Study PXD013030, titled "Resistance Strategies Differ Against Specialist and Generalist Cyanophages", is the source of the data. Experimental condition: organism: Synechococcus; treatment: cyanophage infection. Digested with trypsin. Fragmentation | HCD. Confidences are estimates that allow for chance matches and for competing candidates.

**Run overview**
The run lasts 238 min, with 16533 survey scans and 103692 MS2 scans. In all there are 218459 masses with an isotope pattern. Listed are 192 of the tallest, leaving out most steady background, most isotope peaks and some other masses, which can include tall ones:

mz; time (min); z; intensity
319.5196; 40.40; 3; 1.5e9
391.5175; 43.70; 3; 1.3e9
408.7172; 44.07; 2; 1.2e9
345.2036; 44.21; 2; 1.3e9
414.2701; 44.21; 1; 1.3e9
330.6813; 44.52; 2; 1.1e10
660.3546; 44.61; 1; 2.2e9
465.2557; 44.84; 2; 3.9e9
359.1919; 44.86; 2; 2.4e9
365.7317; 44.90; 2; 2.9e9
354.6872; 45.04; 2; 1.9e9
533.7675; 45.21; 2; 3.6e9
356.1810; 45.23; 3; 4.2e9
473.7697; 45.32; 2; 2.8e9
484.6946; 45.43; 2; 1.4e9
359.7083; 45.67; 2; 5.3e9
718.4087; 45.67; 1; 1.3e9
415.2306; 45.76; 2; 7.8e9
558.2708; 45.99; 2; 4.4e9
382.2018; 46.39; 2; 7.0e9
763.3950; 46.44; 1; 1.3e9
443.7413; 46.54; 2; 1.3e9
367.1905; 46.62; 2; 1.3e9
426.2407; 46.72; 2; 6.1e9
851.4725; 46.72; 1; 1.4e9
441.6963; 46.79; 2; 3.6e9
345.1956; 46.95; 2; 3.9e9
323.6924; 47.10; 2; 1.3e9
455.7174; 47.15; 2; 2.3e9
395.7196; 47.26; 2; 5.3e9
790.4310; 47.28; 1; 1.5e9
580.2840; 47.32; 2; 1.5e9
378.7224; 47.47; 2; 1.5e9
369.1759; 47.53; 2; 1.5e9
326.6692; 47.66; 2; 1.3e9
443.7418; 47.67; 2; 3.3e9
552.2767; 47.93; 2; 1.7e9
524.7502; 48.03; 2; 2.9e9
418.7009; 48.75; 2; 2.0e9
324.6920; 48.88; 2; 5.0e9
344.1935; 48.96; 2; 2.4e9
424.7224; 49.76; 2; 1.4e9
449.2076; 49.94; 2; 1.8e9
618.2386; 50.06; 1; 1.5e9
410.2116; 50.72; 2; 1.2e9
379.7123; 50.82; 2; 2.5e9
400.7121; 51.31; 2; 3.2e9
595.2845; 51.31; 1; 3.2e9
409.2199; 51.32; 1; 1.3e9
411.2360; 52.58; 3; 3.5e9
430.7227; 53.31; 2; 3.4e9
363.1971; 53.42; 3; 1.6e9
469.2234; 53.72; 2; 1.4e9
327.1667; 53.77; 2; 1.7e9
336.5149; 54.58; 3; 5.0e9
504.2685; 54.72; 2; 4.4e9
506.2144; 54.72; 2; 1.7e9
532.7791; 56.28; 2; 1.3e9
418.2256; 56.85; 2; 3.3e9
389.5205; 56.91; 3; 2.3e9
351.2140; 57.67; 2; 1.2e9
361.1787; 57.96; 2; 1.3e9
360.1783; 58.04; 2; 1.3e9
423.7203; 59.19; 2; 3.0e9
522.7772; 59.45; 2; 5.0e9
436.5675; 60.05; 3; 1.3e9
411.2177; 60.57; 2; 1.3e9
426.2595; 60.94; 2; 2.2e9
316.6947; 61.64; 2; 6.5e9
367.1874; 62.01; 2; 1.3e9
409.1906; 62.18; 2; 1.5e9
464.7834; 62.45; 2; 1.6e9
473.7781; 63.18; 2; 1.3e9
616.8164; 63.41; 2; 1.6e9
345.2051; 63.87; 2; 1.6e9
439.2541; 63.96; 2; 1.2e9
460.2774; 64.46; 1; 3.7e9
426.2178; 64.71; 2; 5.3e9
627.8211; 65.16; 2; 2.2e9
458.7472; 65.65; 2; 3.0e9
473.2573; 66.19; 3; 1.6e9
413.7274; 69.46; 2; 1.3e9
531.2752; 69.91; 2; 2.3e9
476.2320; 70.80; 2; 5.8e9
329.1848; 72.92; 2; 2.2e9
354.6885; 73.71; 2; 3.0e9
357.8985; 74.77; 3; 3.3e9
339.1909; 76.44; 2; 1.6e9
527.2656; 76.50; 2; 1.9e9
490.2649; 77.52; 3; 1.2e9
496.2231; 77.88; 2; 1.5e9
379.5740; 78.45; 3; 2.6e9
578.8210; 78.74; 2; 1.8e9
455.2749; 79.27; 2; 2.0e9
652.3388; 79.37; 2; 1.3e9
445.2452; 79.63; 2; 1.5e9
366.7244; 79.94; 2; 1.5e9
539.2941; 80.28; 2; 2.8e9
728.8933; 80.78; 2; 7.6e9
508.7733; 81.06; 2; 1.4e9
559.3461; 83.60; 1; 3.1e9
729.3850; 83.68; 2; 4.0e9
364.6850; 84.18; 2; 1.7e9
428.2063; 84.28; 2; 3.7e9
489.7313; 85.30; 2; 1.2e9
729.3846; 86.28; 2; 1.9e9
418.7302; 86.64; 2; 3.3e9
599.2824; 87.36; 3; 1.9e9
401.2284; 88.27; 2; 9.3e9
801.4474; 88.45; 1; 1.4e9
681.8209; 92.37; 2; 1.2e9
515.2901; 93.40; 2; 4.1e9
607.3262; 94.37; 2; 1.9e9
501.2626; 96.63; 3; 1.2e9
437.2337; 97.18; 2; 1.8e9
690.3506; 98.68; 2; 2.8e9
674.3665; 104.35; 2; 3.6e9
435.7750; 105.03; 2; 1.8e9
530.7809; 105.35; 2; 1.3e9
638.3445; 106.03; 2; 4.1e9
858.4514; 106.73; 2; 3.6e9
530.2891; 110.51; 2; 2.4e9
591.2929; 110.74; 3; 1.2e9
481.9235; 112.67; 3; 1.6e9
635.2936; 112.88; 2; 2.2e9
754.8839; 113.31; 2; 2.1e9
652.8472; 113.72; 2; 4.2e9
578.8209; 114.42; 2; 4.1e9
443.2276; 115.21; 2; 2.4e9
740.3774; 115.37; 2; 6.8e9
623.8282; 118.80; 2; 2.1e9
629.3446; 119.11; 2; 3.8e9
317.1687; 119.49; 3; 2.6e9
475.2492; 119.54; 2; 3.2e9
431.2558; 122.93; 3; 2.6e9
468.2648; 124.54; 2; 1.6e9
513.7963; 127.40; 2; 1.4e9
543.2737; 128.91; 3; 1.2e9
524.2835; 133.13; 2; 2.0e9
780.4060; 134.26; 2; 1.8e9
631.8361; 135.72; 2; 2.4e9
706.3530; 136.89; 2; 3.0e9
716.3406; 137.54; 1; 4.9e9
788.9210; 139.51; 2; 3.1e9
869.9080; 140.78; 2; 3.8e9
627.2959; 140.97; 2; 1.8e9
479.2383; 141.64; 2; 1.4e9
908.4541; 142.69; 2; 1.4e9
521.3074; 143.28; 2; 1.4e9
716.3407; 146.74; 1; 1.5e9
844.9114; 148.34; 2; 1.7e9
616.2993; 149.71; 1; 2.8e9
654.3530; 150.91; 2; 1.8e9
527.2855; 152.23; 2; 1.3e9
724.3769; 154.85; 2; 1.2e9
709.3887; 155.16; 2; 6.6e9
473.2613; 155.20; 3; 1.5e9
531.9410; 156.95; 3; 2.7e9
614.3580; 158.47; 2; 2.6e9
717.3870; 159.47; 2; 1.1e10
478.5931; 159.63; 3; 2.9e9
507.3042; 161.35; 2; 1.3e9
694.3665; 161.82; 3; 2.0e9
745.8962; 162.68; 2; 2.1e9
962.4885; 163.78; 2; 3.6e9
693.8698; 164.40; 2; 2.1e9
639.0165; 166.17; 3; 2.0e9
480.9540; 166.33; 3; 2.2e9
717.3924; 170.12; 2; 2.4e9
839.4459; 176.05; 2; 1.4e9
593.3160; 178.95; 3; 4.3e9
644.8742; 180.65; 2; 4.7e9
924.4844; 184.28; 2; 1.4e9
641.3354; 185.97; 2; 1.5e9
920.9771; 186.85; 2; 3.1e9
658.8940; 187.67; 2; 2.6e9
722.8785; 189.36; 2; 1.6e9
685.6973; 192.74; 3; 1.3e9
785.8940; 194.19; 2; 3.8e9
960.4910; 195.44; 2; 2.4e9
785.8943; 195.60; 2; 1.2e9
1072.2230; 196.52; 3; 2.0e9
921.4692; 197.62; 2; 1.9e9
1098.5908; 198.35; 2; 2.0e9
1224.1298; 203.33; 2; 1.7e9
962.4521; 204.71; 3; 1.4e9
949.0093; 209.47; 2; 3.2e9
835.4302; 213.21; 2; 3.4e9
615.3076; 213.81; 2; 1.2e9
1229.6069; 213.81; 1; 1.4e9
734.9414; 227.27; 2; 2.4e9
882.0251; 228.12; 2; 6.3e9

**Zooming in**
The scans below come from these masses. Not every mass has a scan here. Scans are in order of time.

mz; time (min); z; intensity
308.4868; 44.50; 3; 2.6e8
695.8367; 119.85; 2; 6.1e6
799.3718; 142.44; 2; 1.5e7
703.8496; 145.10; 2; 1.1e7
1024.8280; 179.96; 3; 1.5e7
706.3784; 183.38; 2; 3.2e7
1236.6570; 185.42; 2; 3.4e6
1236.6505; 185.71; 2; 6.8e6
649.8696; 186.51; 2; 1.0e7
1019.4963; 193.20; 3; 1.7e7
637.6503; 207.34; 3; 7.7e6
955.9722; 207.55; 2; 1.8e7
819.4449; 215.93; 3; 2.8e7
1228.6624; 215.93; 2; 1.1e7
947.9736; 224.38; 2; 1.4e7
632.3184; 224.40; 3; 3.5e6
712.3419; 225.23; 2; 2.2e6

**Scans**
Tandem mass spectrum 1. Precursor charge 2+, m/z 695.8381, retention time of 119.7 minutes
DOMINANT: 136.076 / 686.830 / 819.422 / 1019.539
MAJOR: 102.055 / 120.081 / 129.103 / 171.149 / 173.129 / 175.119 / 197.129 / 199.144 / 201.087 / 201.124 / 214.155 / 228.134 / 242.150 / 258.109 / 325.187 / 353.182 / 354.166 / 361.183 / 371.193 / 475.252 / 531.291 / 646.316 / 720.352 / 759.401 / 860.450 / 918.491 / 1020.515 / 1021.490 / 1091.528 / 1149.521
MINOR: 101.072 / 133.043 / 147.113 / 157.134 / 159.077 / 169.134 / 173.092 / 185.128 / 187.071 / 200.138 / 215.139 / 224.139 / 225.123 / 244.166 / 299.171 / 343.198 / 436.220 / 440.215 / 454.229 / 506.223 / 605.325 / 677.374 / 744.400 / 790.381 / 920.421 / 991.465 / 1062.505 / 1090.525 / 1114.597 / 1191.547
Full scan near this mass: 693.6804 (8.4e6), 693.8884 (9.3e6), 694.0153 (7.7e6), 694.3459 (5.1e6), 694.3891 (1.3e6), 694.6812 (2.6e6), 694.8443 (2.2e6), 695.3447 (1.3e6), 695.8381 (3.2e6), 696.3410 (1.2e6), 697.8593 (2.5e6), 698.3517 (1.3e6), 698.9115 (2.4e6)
Plausible peptides: {"QLEC(+57.02)TIN(+0.98)GIGER": "99%"}
Fragment ions: {"precursor-H2O^2": 686.83, "y6": 646.32, "y10": 1149.52, "y1": 175.12, "a2": 214.16, "y5": 531.29, "y3": 361.18, "y8": 860.45, "b2": 242.15, "y7": 759.40, "b3": 371.19, "E immonium": 102.06, "internal-GIG": 228.13, "b3-NH3": 354.17, "b3-H2O": 353.18, "C(cam) immonium": 133.04, "a1": 101.07, "b2-NH3": 225.12, "a3": 343.20, "b2-H2O": 224.14}

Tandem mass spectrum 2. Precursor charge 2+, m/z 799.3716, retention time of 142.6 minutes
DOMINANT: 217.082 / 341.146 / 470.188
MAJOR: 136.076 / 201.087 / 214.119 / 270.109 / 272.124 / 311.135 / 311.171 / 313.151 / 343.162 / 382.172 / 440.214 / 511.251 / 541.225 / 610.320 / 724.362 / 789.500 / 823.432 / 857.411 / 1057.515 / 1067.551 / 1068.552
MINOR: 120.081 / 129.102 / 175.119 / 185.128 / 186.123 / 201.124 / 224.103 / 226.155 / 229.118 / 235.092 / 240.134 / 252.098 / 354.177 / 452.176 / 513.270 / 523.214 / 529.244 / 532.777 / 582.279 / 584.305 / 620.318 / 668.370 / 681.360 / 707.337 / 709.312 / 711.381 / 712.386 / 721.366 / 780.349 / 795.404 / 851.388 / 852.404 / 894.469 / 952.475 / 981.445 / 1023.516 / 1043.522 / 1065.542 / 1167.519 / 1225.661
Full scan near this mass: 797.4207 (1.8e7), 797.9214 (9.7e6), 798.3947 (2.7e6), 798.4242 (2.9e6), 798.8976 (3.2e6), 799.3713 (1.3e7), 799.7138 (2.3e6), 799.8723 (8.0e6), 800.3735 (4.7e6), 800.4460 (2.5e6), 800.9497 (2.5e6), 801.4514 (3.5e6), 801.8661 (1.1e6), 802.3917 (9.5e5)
Plausible peptides: {"(-17.03)-QSAAEAPAAAEAVNVES": "99%"}
Fragment ions: {"b4": 341.15, "b5": 470.19, "y2-H2O": 217.08, "internal-AAE": 272.12, "b6": 541.23, "a4": 313.15, "internal-PAAAEA": 511.25, "b3": 270.11, "internal-PAAAE": 440.21, "internal-NVE": 343.16, "y11": 1057.52, "internal-AAA": 214.12, "internal-APAA": 311.17, "y2": 235.09, "b6-H2O": 523.21, "b9": 780.35, "internal-APA": 240.13, "b8": 709.31, "b3-H2O": 252.10, "b10": 851.39, "b5-H2O": 452.18}

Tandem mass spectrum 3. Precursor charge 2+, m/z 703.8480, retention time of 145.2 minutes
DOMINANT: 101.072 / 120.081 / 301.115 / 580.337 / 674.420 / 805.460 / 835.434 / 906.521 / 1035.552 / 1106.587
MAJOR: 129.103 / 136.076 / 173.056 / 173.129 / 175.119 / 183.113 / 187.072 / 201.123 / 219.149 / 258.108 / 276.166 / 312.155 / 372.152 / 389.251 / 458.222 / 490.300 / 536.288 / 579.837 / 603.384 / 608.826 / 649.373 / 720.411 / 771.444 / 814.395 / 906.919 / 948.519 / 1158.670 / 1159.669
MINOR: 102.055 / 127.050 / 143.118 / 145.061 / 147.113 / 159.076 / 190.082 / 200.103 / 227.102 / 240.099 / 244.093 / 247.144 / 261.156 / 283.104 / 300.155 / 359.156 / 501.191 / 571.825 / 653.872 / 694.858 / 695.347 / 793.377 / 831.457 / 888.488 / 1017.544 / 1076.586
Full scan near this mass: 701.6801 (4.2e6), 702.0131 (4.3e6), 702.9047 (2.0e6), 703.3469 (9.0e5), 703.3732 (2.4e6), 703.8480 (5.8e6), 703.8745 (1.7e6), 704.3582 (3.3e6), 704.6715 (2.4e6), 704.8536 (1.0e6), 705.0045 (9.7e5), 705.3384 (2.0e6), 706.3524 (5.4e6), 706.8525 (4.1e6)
Plausible peptides: {"GDQAETMALTLTR": "90%"}
Fragment ions: {"y9": 1035.55, "Q immonium": 101.07, "y6": 674.42, "b3": 301.12, "y7": 805.46, "y10": 1106.59, "y4": 490.30, "y5": 603.38, "y1": 175.12, "b4": 372.15, "b2": 173.06, "y2": 276.17, "y3": 389.25, "y11-H2O^2": 608.83, "y9-H2O": 1017.54, "b3-H2O": 283.10, "E immonium": 102.06, "internal-QA": 200.10, "internal-DQ": 244.09, "b5": 501.19, "a2": 145.06}

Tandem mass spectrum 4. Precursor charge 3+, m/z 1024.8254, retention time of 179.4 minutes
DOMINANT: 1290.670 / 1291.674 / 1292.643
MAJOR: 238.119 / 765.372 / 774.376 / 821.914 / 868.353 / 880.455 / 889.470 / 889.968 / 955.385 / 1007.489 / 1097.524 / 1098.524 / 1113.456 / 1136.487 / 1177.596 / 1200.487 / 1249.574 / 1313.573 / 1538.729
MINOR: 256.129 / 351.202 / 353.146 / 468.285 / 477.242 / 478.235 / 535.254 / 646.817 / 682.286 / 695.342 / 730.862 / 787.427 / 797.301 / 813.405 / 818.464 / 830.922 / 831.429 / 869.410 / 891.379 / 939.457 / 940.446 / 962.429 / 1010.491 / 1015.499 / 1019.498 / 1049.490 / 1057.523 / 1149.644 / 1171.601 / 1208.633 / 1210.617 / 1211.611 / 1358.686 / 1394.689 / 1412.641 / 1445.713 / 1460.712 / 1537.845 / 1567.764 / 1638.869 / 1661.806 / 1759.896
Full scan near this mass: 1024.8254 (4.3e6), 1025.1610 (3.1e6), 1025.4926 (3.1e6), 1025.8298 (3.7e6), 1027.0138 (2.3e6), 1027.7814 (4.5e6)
Plausible peptides: {"SAVANAEHNLGLDPASLVISSASADM(+15.99)GPSM(+15.99)K": "99%"}
Fragment ions: {"y12": 1200.49, "y9": 955.39, "b12": 1177.60, "y13": 1313.57, "b17-H2O^2": 821.91, "b16-H2O^2": 765.37, "y11": 1113.46, "internal-PAS-H2O": 238.12, "b18^2": 880.46, "b10": 1007.49, "y8": 868.35, "b16^2": 774.38, "y13-CH4SO": 1249.57, "y12-CH4SO": 1136.49, "y5": 535.25, "b15^2": 730.86, "b13^2": 646.82, "y14": 1412.64, "y10-CH4SO": 962.43, "b17^2 isotope": 831.43, "y4": 478.24, "y6": 682.29, "b18": 1759.90, "internal-PAS": 256.13, "b17^2": 830.92, "internal-PASLV": 468.29, "b15": 1460.71, "b14^2": 695.34}

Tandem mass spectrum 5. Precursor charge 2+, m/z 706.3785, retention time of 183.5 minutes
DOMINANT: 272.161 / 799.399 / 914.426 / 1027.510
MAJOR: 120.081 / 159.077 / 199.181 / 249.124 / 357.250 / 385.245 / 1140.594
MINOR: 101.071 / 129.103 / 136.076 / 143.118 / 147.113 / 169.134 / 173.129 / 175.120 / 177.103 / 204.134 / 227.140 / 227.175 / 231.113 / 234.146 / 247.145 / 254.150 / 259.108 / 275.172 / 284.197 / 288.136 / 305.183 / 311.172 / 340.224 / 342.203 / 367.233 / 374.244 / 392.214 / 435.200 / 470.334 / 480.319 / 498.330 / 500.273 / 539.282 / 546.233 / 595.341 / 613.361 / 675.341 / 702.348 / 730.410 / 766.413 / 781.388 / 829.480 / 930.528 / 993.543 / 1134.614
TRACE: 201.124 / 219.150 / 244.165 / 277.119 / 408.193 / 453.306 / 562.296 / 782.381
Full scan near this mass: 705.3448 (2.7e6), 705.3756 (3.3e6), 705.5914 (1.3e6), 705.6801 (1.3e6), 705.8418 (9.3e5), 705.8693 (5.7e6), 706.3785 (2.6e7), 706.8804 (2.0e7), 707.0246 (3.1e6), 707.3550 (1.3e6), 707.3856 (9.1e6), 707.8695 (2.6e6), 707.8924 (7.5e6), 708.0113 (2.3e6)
Plausible peptides: {"TGLLLDPYFSASK": "99%"}
Fragment ions: {"y7": 799.40, "b3": 272.16, "y9": 1027.51, "y8": 914.43, "F immonium": 120.08, "b4": 385.25, "y10": 1140.59, "b2": 159.08, "a4": 357.25, "internal-LL-CO": 199.18, "internal-LL": 227.18, "y4": 392.21, "y5": 539.28, "a5": 470.33, "internal-LLD": 342.20, "b5": 498.33, "b4-H2O": 367.23, "b3-H2O": 254.15, "internal-GLL": 284.20, "Y immonium": 136.08, "b6-H2O": 595.34, "y1": 147.11, "y1-H2O": 129.10, "b5-H2O": 480.32, "y7-H2O": 781.39, "y2": 234.15, "y3": 305.18, "b6": 613.36, "y6": 702.35, "internal-PYF": 408.19, "a3": 244.17}

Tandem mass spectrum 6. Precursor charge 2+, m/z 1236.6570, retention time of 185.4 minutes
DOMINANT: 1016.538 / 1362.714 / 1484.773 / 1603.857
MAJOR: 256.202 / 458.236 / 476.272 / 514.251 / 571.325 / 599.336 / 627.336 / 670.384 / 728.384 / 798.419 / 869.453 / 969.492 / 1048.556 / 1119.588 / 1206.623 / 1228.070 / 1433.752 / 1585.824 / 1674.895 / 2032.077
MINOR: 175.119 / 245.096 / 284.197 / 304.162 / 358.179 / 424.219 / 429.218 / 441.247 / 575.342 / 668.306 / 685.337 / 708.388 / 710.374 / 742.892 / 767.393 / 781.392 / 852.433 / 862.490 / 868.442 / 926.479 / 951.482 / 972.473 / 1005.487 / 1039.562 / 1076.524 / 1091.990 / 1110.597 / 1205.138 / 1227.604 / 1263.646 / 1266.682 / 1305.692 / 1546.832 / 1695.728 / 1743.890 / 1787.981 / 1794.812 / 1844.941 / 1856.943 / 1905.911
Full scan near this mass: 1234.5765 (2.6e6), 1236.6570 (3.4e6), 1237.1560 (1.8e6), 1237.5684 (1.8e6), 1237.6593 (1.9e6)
Plausible peptides: {"LAAANPM(+15.99)LAGLAGVSAGESSLVTEVK": "99%"}
Fragment ions: {"y17": 1603.86, "y14": 1362.71, "y21^2": 1016.54, "y15": 1433.75, "y12": 1206.62, "y18": 1674.90, "b9": 869.45, "y21": 2032.08, "b8": 798.42, "y4": 476.27, "y10": 1048.56, "y11": 1119.59, "b7-NH3": 668.31, "b12": 1110.60, "b11": 1039.56, "y16": 1546.83, "b10": 926.48, "b7": 685.34, "b5": 441.25, "internal-PM(+15.99)LA": 429.22, "y8": 862.49, "y19": 1787.98, "y5": 575.34, "y13": 1305.69, "internal-PM(+15.99)L": 358.18, "b8-NH3": 781.39, "b14": 1266.68, "internal-PM(+15.99)": 245.10, "b5-NH3": 424.22, "b9-NH3": 852.43}

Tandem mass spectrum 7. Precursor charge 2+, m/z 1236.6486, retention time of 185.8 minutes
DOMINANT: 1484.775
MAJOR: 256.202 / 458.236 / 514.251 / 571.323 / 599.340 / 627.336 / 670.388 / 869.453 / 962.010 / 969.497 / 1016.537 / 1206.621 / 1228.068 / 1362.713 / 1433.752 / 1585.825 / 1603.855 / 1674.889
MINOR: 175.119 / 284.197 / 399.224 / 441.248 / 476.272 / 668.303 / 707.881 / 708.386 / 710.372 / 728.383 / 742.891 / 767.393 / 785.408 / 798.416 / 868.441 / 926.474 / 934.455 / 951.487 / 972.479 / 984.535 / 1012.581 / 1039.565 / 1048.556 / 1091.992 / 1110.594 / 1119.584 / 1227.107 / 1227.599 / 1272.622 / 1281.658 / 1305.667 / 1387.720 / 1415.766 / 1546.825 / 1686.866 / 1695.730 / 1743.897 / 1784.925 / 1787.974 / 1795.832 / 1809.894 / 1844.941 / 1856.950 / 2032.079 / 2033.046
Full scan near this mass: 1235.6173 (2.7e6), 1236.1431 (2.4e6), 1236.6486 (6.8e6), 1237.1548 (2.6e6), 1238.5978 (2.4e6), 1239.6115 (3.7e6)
Same precursor as scan 6 and at about the same time. Shared peaks include scan 6's y14, y15, y16, y17, y18, y19, y21 and y21^2.
Plausible peptides: {"LAAANPM(+15.99)LAGLAGVSAGESSLVTEVK": "90%"}
Fragment ions: {"y17": 1603.86, "y21^2": 1016.54, "y14": 1362.71, "y15": 1433.75, "y12": 1206.62, "y17-H2O": 1585.83, "y18": 1674.89, "b9": 869.45, "y21": 2032.08, "y4": 476.27, "b8": 798.42, "y10": 1048.56, "y19": 1787.97, "b11": 1039.57, "b10": 926.47, "y11": 1119.58, "b7-NH3": 668.30, "y16": 1546.83, "b5": 441.25, "b12": 1110.59, "y21-CH4SO^2": 984.54}

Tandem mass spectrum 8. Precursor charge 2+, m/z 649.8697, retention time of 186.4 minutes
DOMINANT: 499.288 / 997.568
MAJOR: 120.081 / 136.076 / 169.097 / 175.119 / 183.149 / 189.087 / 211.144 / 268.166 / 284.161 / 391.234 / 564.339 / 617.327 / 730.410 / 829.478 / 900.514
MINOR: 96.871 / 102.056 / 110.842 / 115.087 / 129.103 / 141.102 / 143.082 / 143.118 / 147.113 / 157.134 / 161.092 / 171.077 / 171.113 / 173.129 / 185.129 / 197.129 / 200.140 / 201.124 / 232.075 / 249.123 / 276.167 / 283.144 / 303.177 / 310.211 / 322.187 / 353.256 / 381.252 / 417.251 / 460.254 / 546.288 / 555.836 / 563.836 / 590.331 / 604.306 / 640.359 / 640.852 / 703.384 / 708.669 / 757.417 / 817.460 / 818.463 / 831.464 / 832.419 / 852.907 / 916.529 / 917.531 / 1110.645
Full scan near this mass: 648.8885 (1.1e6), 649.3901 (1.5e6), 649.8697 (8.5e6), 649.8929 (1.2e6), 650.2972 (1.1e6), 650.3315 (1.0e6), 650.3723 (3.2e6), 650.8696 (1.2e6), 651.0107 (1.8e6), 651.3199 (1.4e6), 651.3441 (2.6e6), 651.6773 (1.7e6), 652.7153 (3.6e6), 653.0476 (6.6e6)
Plausible peptides: {"STLPAVLAEIER": "99%"}
Fragment ions: {"y9": 997.57, "y9^2": 499.29, "y6": 730.41, "internal-PA": 169.10, "y5": 617.33, "b3-H2O": 284.16, "internal-PAV": 268.17, "y7": 829.48, "internal-LP-CO": 183.15, "internal-LP": 211.14, "y1": 175.12, "y8": 900.51, "b2": 189.09, "b2-H2O": 171.08, "internal-AV-CO": 143.12, "internal-PA-CO": 141.10, "internal-LPAV": 381.25, "y4": 546.29, "internal-LA-CO": 157.13, "internal-AV": 171.11, "E immonium": 102.06, "a2": 161.09, "y10": 1110.65, "y3": 417.25, "internal-LA": 185.13}

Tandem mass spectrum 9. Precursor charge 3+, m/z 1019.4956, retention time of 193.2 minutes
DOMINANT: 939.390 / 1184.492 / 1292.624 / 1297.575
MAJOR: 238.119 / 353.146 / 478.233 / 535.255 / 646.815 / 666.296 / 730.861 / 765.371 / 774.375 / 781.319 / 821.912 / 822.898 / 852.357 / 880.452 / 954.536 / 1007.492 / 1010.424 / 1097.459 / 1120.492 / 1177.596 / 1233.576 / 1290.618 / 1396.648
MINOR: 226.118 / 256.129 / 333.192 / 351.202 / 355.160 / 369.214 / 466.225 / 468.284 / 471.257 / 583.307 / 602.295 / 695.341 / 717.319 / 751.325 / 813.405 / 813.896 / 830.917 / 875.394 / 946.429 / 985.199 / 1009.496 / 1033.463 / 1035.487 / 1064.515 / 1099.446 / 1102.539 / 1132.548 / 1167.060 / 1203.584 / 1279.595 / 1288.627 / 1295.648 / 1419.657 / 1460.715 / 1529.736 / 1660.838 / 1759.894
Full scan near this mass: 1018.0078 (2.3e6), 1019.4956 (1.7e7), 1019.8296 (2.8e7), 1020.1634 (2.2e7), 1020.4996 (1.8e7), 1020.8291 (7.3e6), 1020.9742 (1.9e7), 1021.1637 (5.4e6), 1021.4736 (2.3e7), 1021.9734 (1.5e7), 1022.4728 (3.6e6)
Relative to scan 4, this peptide measures about 15.99 Da lighter. Recurring here: that scan's b15, b15^2, b16^2, b17^2, b18, b18^2, y4 and y5. Moved by the same mass: scan 4's y6 to 666.30, y8 to 852.36, y9 to 939.39, y11 to 1097.46, y12 to 1184.49.
Plausible peptides: {"SAVANAEHNLGLDPASLVISSASADMGPSM(+15.99)K": "99%"}
Fragment ions: {"b13": 1292.62, "y12": 1184.49, "y13": 1297.58, "y9": 939.39, "b12": 1177.60, "b16-H2O^2": 765.37, "y11": 1097.46, "b17-H2O^2": 821.91, "internal-PAS-H2O": 238.12, "y5": 535.26, "y10": 1010.42, "y4": 478.23, "b18^2": 880.45, "y6": 666.30, "b10": 1007.49, "y7": 781.32, "y8": 852.36, "b15^2": 730.86, "b13^2": 646.82, "b16^2": 774.38, "y12-CH4SO": 1120.49, "y14": 1396.65, "y13-CH4SO": 1233.58, "y9-CH4SO": 875.39, "b14^2": 695.34, "internal-PAS": 256.13, "b17^2": 830.92, "y6-CH4SO": 602.30, "b11": 1064.52, "b18": 1759.89, "y10-CH4SO": 946.43, "y11-CH4SO": 1033.46, "y5-CH4SO": 471.26, "internal-PASLV": 468.28, "b17": 1660.84, "internal-PASL": 369.21, "b15": 1460.72, "y7-CH4SO": 717.32, "b16-H2O": 1529.74}

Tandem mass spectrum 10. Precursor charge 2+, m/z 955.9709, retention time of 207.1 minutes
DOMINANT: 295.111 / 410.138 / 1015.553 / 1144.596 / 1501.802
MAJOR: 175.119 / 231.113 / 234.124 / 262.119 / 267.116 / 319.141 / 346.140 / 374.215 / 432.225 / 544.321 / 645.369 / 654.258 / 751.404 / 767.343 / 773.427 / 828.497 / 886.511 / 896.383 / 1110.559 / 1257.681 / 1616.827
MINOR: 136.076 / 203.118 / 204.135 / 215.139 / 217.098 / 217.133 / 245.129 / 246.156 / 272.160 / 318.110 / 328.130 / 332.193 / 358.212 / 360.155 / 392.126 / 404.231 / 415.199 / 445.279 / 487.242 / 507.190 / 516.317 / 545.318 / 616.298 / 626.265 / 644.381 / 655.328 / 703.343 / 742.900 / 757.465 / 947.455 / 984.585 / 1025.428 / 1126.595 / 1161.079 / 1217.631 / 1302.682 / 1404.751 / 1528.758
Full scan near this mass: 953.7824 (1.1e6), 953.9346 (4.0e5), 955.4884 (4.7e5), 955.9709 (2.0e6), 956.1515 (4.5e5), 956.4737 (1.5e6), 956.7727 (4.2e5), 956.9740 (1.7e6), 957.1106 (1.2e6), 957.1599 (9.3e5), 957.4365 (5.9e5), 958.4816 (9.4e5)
Plausible peptides: {"M(+15.99)FDPFLEELQTGIQAR": "99%"}
Fragment ions: {"y13": 1501.80, "b3": 410.14, "y10": 1144.60, "b2": 295.11, "y9": 1015.55, "y6": 645.37, "y11": 1257.68, "y7": 773.43, "y8": 886.51, "y13^2": 751.40, "a2": 267.12, "y5": 544.32, "y3": 374.22, "b6": 767.34, "y14": 1616.83, "b3-CH4SO": 346.14, "y1": 175.12, "b2-CH4SO": 231.11, "b5": 654.26, "b7": 896.38, "internal-PF": 245.13, "y12": 1404.75, "y2": 246.16, "b3-H2O": 392.13, "internal-PF-CO": 217.13, "internal-PFL": 358.21, "internal-TGI": 272.16, "internal-FDP": 360.16, "b8": 1025.43, "internal-PFLEE": 616.30, "y10-H2O": 1126.60, "b4": 507.19, "precursor-NH3^2": 947.46, "b6-CH4SO": 703.34, "a5": 626.27}

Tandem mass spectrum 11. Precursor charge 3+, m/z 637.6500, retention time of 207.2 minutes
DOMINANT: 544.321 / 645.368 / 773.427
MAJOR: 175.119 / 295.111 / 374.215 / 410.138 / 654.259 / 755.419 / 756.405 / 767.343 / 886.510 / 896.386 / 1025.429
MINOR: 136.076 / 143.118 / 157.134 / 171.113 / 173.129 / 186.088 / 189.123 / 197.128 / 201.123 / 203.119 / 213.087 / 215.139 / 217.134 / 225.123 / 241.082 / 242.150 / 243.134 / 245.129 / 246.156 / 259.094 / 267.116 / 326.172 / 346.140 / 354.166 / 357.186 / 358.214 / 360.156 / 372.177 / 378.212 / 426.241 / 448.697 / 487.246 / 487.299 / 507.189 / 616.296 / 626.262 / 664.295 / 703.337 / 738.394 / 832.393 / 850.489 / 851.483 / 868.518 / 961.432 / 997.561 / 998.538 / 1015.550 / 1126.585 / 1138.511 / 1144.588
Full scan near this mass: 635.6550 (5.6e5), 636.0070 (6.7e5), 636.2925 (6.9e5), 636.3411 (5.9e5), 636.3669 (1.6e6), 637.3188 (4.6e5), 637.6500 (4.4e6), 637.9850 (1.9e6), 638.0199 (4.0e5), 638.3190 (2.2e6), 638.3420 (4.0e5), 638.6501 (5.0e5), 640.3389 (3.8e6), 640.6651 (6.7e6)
The same neutral mass as scan 10, in a different charge state and at about the same time. The peaks in common include scan 10's y2, y3, y5, y6, y7, y8, y9 and y10.
Plausible peptides: {"M(+15.99)FDPFLEELQTGIQAR": "99%"}
Fragment ions: {"y6": 645.37, "y5": 544.32, "y7": 773.43, "b8": 1025.43, "b6": 767.34, "b5": 654.26, "b7": 896.39, "b3": 410.14, "y7-NH3": 756.41, "y3": 374.22, "y1": 175.12, "b2": 295.11, "y7-H2O": 755.42, "y8": 886.51, "internal-EE": 259.09, "a2": 267.12, "y4": 487.30, "y9": 1015.55, "internal-LQ": 242.15, "internal-GI-CO": 143.12, "y2": 246.16, "y7-H2O^2": 378.21, "internal-LE": 243.13, "internal-PFLEE": 616.30, "internal-PF": 245.13, "internal-LE-CO": 215.14, "internal-LEE": 372.18, "internal-PFL": 358.21, "internal-PF-CO": 217.13, "internal-EE-H2O": 241.08, "internal-FDP": 360.16, "b8-CH4SO": 961.43, "b9": 1138.51, "b4": 507.19, "internal-LE-H2O": 225.12, "internal-LEE-H2O": 354.17, "a5": 626.26, "y10": 1144.59, "b7-CH4SO": 832.39, "y3-NH3": 357.19, "internal-GI": 171.11, "internal-DP": 213.09, "b3-CH4SO": 346.14, "y10-H2O": 1126.59}

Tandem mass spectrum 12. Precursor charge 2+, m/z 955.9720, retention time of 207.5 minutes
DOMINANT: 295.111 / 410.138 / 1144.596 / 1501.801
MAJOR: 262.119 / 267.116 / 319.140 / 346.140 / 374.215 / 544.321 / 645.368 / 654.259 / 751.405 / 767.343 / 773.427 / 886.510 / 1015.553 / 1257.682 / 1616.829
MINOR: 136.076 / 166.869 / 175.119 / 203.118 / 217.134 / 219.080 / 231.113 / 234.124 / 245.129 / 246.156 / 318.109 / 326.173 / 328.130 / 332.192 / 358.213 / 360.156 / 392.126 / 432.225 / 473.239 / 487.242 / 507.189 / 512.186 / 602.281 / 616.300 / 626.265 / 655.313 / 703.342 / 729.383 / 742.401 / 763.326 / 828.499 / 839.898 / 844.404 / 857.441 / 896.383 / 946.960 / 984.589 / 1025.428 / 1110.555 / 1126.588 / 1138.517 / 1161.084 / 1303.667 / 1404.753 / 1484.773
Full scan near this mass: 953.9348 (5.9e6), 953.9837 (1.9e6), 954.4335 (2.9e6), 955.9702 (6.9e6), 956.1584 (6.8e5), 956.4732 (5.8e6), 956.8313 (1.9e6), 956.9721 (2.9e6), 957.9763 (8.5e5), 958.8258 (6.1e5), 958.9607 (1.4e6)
Same neutral mass as scan 11, at another charge and at about the same time. The peaks in common include that scan's y2, y3, y5, y6, y7, y8, y9 and y10.
Plausible peptides: {"M(+15.99)FDPFLEELQTGIQAR": "99%"}
Fragment ions: {"y13": 1501.80, "b3": 410.14, "y10": 1144.60, "b2": 295.11, "y9": 1015.55, "y7": 773.43, "y11": 1257.68, "y6": 645.37, "y8": 886.51, "y5": 544.32, "y13^2": 751.41, "y3": 374.22, "a2": 267.12, "b6": 767.34, "y14": 1616.83, "b3-CH4SO": 346.14, "b5": 654.26, "b7": 896.38, "b2-CH4SO": 231.11, "y1": 175.12, "internal-PF": 245.13, "y12": 1404.75, "y2": 246.16, "b8": 1025.43, "internal-PF-CO": 217.13, "internal-FDP": 360.16, "internal-PFL": 358.21, "internal-PFLEE": 616.30, "b3-H2O": 392.13, "b4": 507.19, "b9": 1138.52, "y10-H2O": 1126.59, "a5": 626.27, "internal-PFLEEL": 729.38, "y13-H2O^2": 742.40, "internal-DPFL": 473.24, "y13-NH3": 1484.77, "precursor-H2O^2": 946.96, "b6-CH4SO": 703.34}

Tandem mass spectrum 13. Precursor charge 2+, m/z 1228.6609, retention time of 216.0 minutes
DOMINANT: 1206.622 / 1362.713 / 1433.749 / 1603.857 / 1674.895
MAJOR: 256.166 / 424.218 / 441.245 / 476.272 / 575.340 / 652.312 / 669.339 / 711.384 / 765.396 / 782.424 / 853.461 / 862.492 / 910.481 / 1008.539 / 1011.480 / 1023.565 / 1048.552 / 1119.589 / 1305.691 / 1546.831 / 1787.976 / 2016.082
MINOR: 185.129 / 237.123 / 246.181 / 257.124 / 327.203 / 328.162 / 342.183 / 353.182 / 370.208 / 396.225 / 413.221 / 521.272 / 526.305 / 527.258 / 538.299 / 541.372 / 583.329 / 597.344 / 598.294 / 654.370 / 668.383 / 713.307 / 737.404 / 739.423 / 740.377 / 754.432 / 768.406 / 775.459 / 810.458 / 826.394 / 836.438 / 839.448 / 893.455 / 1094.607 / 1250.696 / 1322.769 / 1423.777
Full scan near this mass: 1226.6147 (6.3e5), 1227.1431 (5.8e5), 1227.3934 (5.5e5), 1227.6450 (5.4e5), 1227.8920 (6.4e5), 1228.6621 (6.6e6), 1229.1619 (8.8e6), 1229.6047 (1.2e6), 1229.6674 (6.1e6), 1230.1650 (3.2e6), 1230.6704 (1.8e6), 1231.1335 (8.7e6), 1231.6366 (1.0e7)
Compared with scan 7, the neutral mass is about 15.98 Da lighter. Shared peaks include that scan's y11, y12, y14, y15, y16, y17, y18 and y19. Shifted by that mass: that scan's b8 to 782.42, b9 to 853.46, b10 to 910.48, b12 to 1094.61, y21 to 2016.08.
Plausible peptides: {"LAAANPMLAGLAGVSAGESSLVTEVK": "99%"}
Fragment ions: {"y17": 1603.86, "y14": 1362.71, "y15": 1433.75, "y12": 1206.62, "y18": 1674.90, "y21": 2016.08, "b8": 782.42, "y10": 1048.55, "y4": 476.27, "b7-NH3": 652.31, "y21^2": 1008.54, "b9": 853.46, "b5": 441.25, "y19": 1787.98, "b7": 669.34, "b8-NH3": 765.40, "y11": 1119.59, "b5-NH3": 424.22, "b10": 910.48, "b11": 1023.57, "y16": 1546.83, "y5": 575.34, "y13": 1305.69, "y8": 862.49, "b3": 256.17, "b9-NH3": 836.44, "b12": 1094.61, "b6-NH3": 521.27, "y2": 246.18, "internal-AAN": 257.12, "internal-PMLAGL": 583.33, "b2": 185.13, "internal-PML": 342.18, "y7": 775.46, "b4": 327.20, "internal-PMLA": 413.22, "b10-NH3": 893.46, "b14": 1250.70, "a8": 754.43, "internal-AAAN": 328.16, "b6": 538.30}

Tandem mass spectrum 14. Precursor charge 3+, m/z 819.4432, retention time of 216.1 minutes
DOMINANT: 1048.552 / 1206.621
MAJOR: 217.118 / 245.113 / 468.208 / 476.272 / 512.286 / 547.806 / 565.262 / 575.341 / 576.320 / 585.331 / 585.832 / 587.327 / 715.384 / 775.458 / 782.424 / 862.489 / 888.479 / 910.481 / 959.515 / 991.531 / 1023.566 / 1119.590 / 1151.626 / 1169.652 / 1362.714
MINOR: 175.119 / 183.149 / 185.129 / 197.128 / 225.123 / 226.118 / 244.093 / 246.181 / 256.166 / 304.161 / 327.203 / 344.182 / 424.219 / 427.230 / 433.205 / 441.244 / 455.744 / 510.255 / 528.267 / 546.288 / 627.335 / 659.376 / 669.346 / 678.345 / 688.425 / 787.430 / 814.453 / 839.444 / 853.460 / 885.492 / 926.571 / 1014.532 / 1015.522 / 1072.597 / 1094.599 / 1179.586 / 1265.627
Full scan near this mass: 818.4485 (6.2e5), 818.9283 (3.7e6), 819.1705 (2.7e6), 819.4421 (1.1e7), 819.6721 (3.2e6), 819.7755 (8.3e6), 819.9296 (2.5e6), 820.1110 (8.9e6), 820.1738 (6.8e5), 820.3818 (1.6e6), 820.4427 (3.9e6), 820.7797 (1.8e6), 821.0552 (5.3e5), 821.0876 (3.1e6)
Same neutral mass as scan 13, in a different charge state and at about the same time. Shared peaks include that scan's y4, y5, y7, y8, y10, y11, y12 and y14.
Plausible peptides: {"LAAANPMLAGLAGVSAGESSLVTEVK": "99%"}
Fragment ions: {"y10": 1048.55, "y12": 1206.62, "b10": 910.48, "y4": 476.27, "y8": 862.49, "y11": 1119.59, "b13": 1151.63, "y7": 775.46, "y9": 991.53, "b11": 1023.57, "y5": 575.34, "y14": 1362.71, "b8": 782.42, "b2": 185.13, "b5": 441.24, "y19-H2O^2": 885.49, "b3": 256.17, "y2": 246.18, "b9": 853.46, "y6": 688.43, "b7": 669.35, "b12": 1094.60, "b5-NH3": 424.22, "b4": 327.20}

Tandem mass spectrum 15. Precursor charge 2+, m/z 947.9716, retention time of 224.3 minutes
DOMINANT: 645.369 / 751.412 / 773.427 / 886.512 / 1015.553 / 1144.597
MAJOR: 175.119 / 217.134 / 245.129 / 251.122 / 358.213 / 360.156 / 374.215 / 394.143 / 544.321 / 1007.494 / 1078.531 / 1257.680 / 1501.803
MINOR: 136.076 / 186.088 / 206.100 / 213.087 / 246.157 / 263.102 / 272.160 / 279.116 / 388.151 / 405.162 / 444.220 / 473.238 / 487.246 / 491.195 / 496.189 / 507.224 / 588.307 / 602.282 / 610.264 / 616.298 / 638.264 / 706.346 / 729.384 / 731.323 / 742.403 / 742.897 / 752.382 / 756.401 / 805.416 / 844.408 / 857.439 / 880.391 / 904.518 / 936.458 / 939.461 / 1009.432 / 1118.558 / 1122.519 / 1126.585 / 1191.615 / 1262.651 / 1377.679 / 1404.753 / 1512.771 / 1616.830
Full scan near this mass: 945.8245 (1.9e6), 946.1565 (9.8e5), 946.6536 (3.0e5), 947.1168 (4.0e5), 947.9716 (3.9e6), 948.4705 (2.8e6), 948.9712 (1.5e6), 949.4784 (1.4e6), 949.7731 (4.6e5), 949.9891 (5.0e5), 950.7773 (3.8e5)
Relative to scan 10, the neutral mass is about 16.00 Da lighter. Shared peaks include scan 10's y7, y8, y9, y10, y11, y12, y13 and y14. Shifted by that mass: that scan's b2 to 279.12, b3 to 394.14, b4 to 491.20, b5 to 638.26, b7 to 880.39.
Plausible peptides: {"MFDPFLEELQTGIQAR": "99%"}
Fragment ions: {"y10": 1144.60, "y9": 1015.55, "y7": 773.43, "y8": 886.51, "y6": 645.37, "y11": 1257.68, "y5": 544.32, "y13": 1501.80, "internal-PF": 245.13, "y3": 374.22, "a2": 251.12, "b3": 394.14, "internal-PF-CO": 217.13, "internal-PFL": 358.21, "internal-FDP": 360.16, "y1": 175.12, "b7": 880.39, "y2": 246.16, "b5": 638.26, "internal-PFLEE": 616.30, "y12": 1404.75, "y14": 1616.83, "b8": 1009.43, "b2": 279.12, "y13-NH3^2": 742.90, "internal-DPFL": 473.24, "internal-PFLEEL": 729.38, "b4": 491.20, "y13-H2O^2": 742.40, "y10-H2O": 1126.59, "y7-NH3": 756.40, "precursor-NH3^2": 939.46, "internal-TGI": 272.16, "internal-DP": 213.09, "b9": 1122.52, "internal-FDPF": 507.22, "internal-FD": 263.10}

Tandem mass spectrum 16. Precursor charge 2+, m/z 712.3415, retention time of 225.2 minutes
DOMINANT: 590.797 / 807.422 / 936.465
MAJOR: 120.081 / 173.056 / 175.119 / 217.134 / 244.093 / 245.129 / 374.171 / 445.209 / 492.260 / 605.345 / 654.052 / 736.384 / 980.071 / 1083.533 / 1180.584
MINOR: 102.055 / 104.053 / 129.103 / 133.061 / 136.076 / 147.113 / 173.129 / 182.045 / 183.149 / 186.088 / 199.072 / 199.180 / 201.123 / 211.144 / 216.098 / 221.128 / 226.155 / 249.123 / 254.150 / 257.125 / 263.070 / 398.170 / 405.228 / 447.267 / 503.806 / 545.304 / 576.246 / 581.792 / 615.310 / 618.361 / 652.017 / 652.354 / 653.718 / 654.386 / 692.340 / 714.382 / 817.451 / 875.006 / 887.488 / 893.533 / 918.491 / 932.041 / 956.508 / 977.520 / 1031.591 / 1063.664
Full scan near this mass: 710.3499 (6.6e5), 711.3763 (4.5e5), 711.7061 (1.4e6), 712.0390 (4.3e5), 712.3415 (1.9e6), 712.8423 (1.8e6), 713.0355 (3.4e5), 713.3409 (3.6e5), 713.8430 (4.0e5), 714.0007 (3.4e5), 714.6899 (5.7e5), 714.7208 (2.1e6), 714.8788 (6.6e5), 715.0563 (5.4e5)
Plausible peptides: {"DGAPFEAMLSMVR": "99%"}
Fragment ions: {"y10^2": 590.80, "y8": 936.47, "y7": 807.42, "internal-PF-CO": 217.13, "y10": 1180.58, "b2": 173.06, "internal-PF": 245.13, "y9": 1083.53, "y6": 736.38, "F immonium": 120.08, "internal-PFE": 374.17, "y4": 492.26, "y5": 605.35, "y1": 175.12, "internal-APFE": 445.21, "b3": 244.09, "y3": 405.23, "internal-LS": 201.12, "a3": 216.10, "E immonium": 102.06, "y10-H2O^2": 581.79, "M immonium": 104.05, "internal-LS-CO": 173.13, "internal-PFEAM": 576.25}

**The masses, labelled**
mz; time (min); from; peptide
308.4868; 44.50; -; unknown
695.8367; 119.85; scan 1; QLEC(+57.02)TIN(+0.98)GIGER
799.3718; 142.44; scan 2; (-17.03)-QSAAEAPAAAEAVNVES
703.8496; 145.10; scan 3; GDQAETMALTLTR
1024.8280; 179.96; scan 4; SAVANAEHNLGLDPASLVISSASADM(+15.99)GPSM(+15.99)K
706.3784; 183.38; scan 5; TGLLLDPYFSASK
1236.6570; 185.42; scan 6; LAAANPM(+15.99)LAGLAGVSAGESSLVTEVK
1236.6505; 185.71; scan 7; LAAANPM(+15.99)LAGLAGVSAGESSLVTEVK
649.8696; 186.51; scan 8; STLPAVLAEIER
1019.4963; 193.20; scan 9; SAVANAEHNLGLDPASLVISSASADMGPSM(+15.99)K
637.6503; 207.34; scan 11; M(+15.99)FDPFLEELQTGIQAR
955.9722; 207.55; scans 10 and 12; M(+15.99)FDPFLEELQTGIQAR
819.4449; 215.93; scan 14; LAAANPMLAGLAGVSAGESSLVTEVK
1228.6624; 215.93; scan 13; LAAANPMLAGLAGVSAGESSLVTEVK
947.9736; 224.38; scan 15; MFDPFLEELQTGIQAR
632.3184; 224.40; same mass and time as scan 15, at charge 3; MFDPFLEELQTGIQAR
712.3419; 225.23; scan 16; DGAPFEAMLSMVR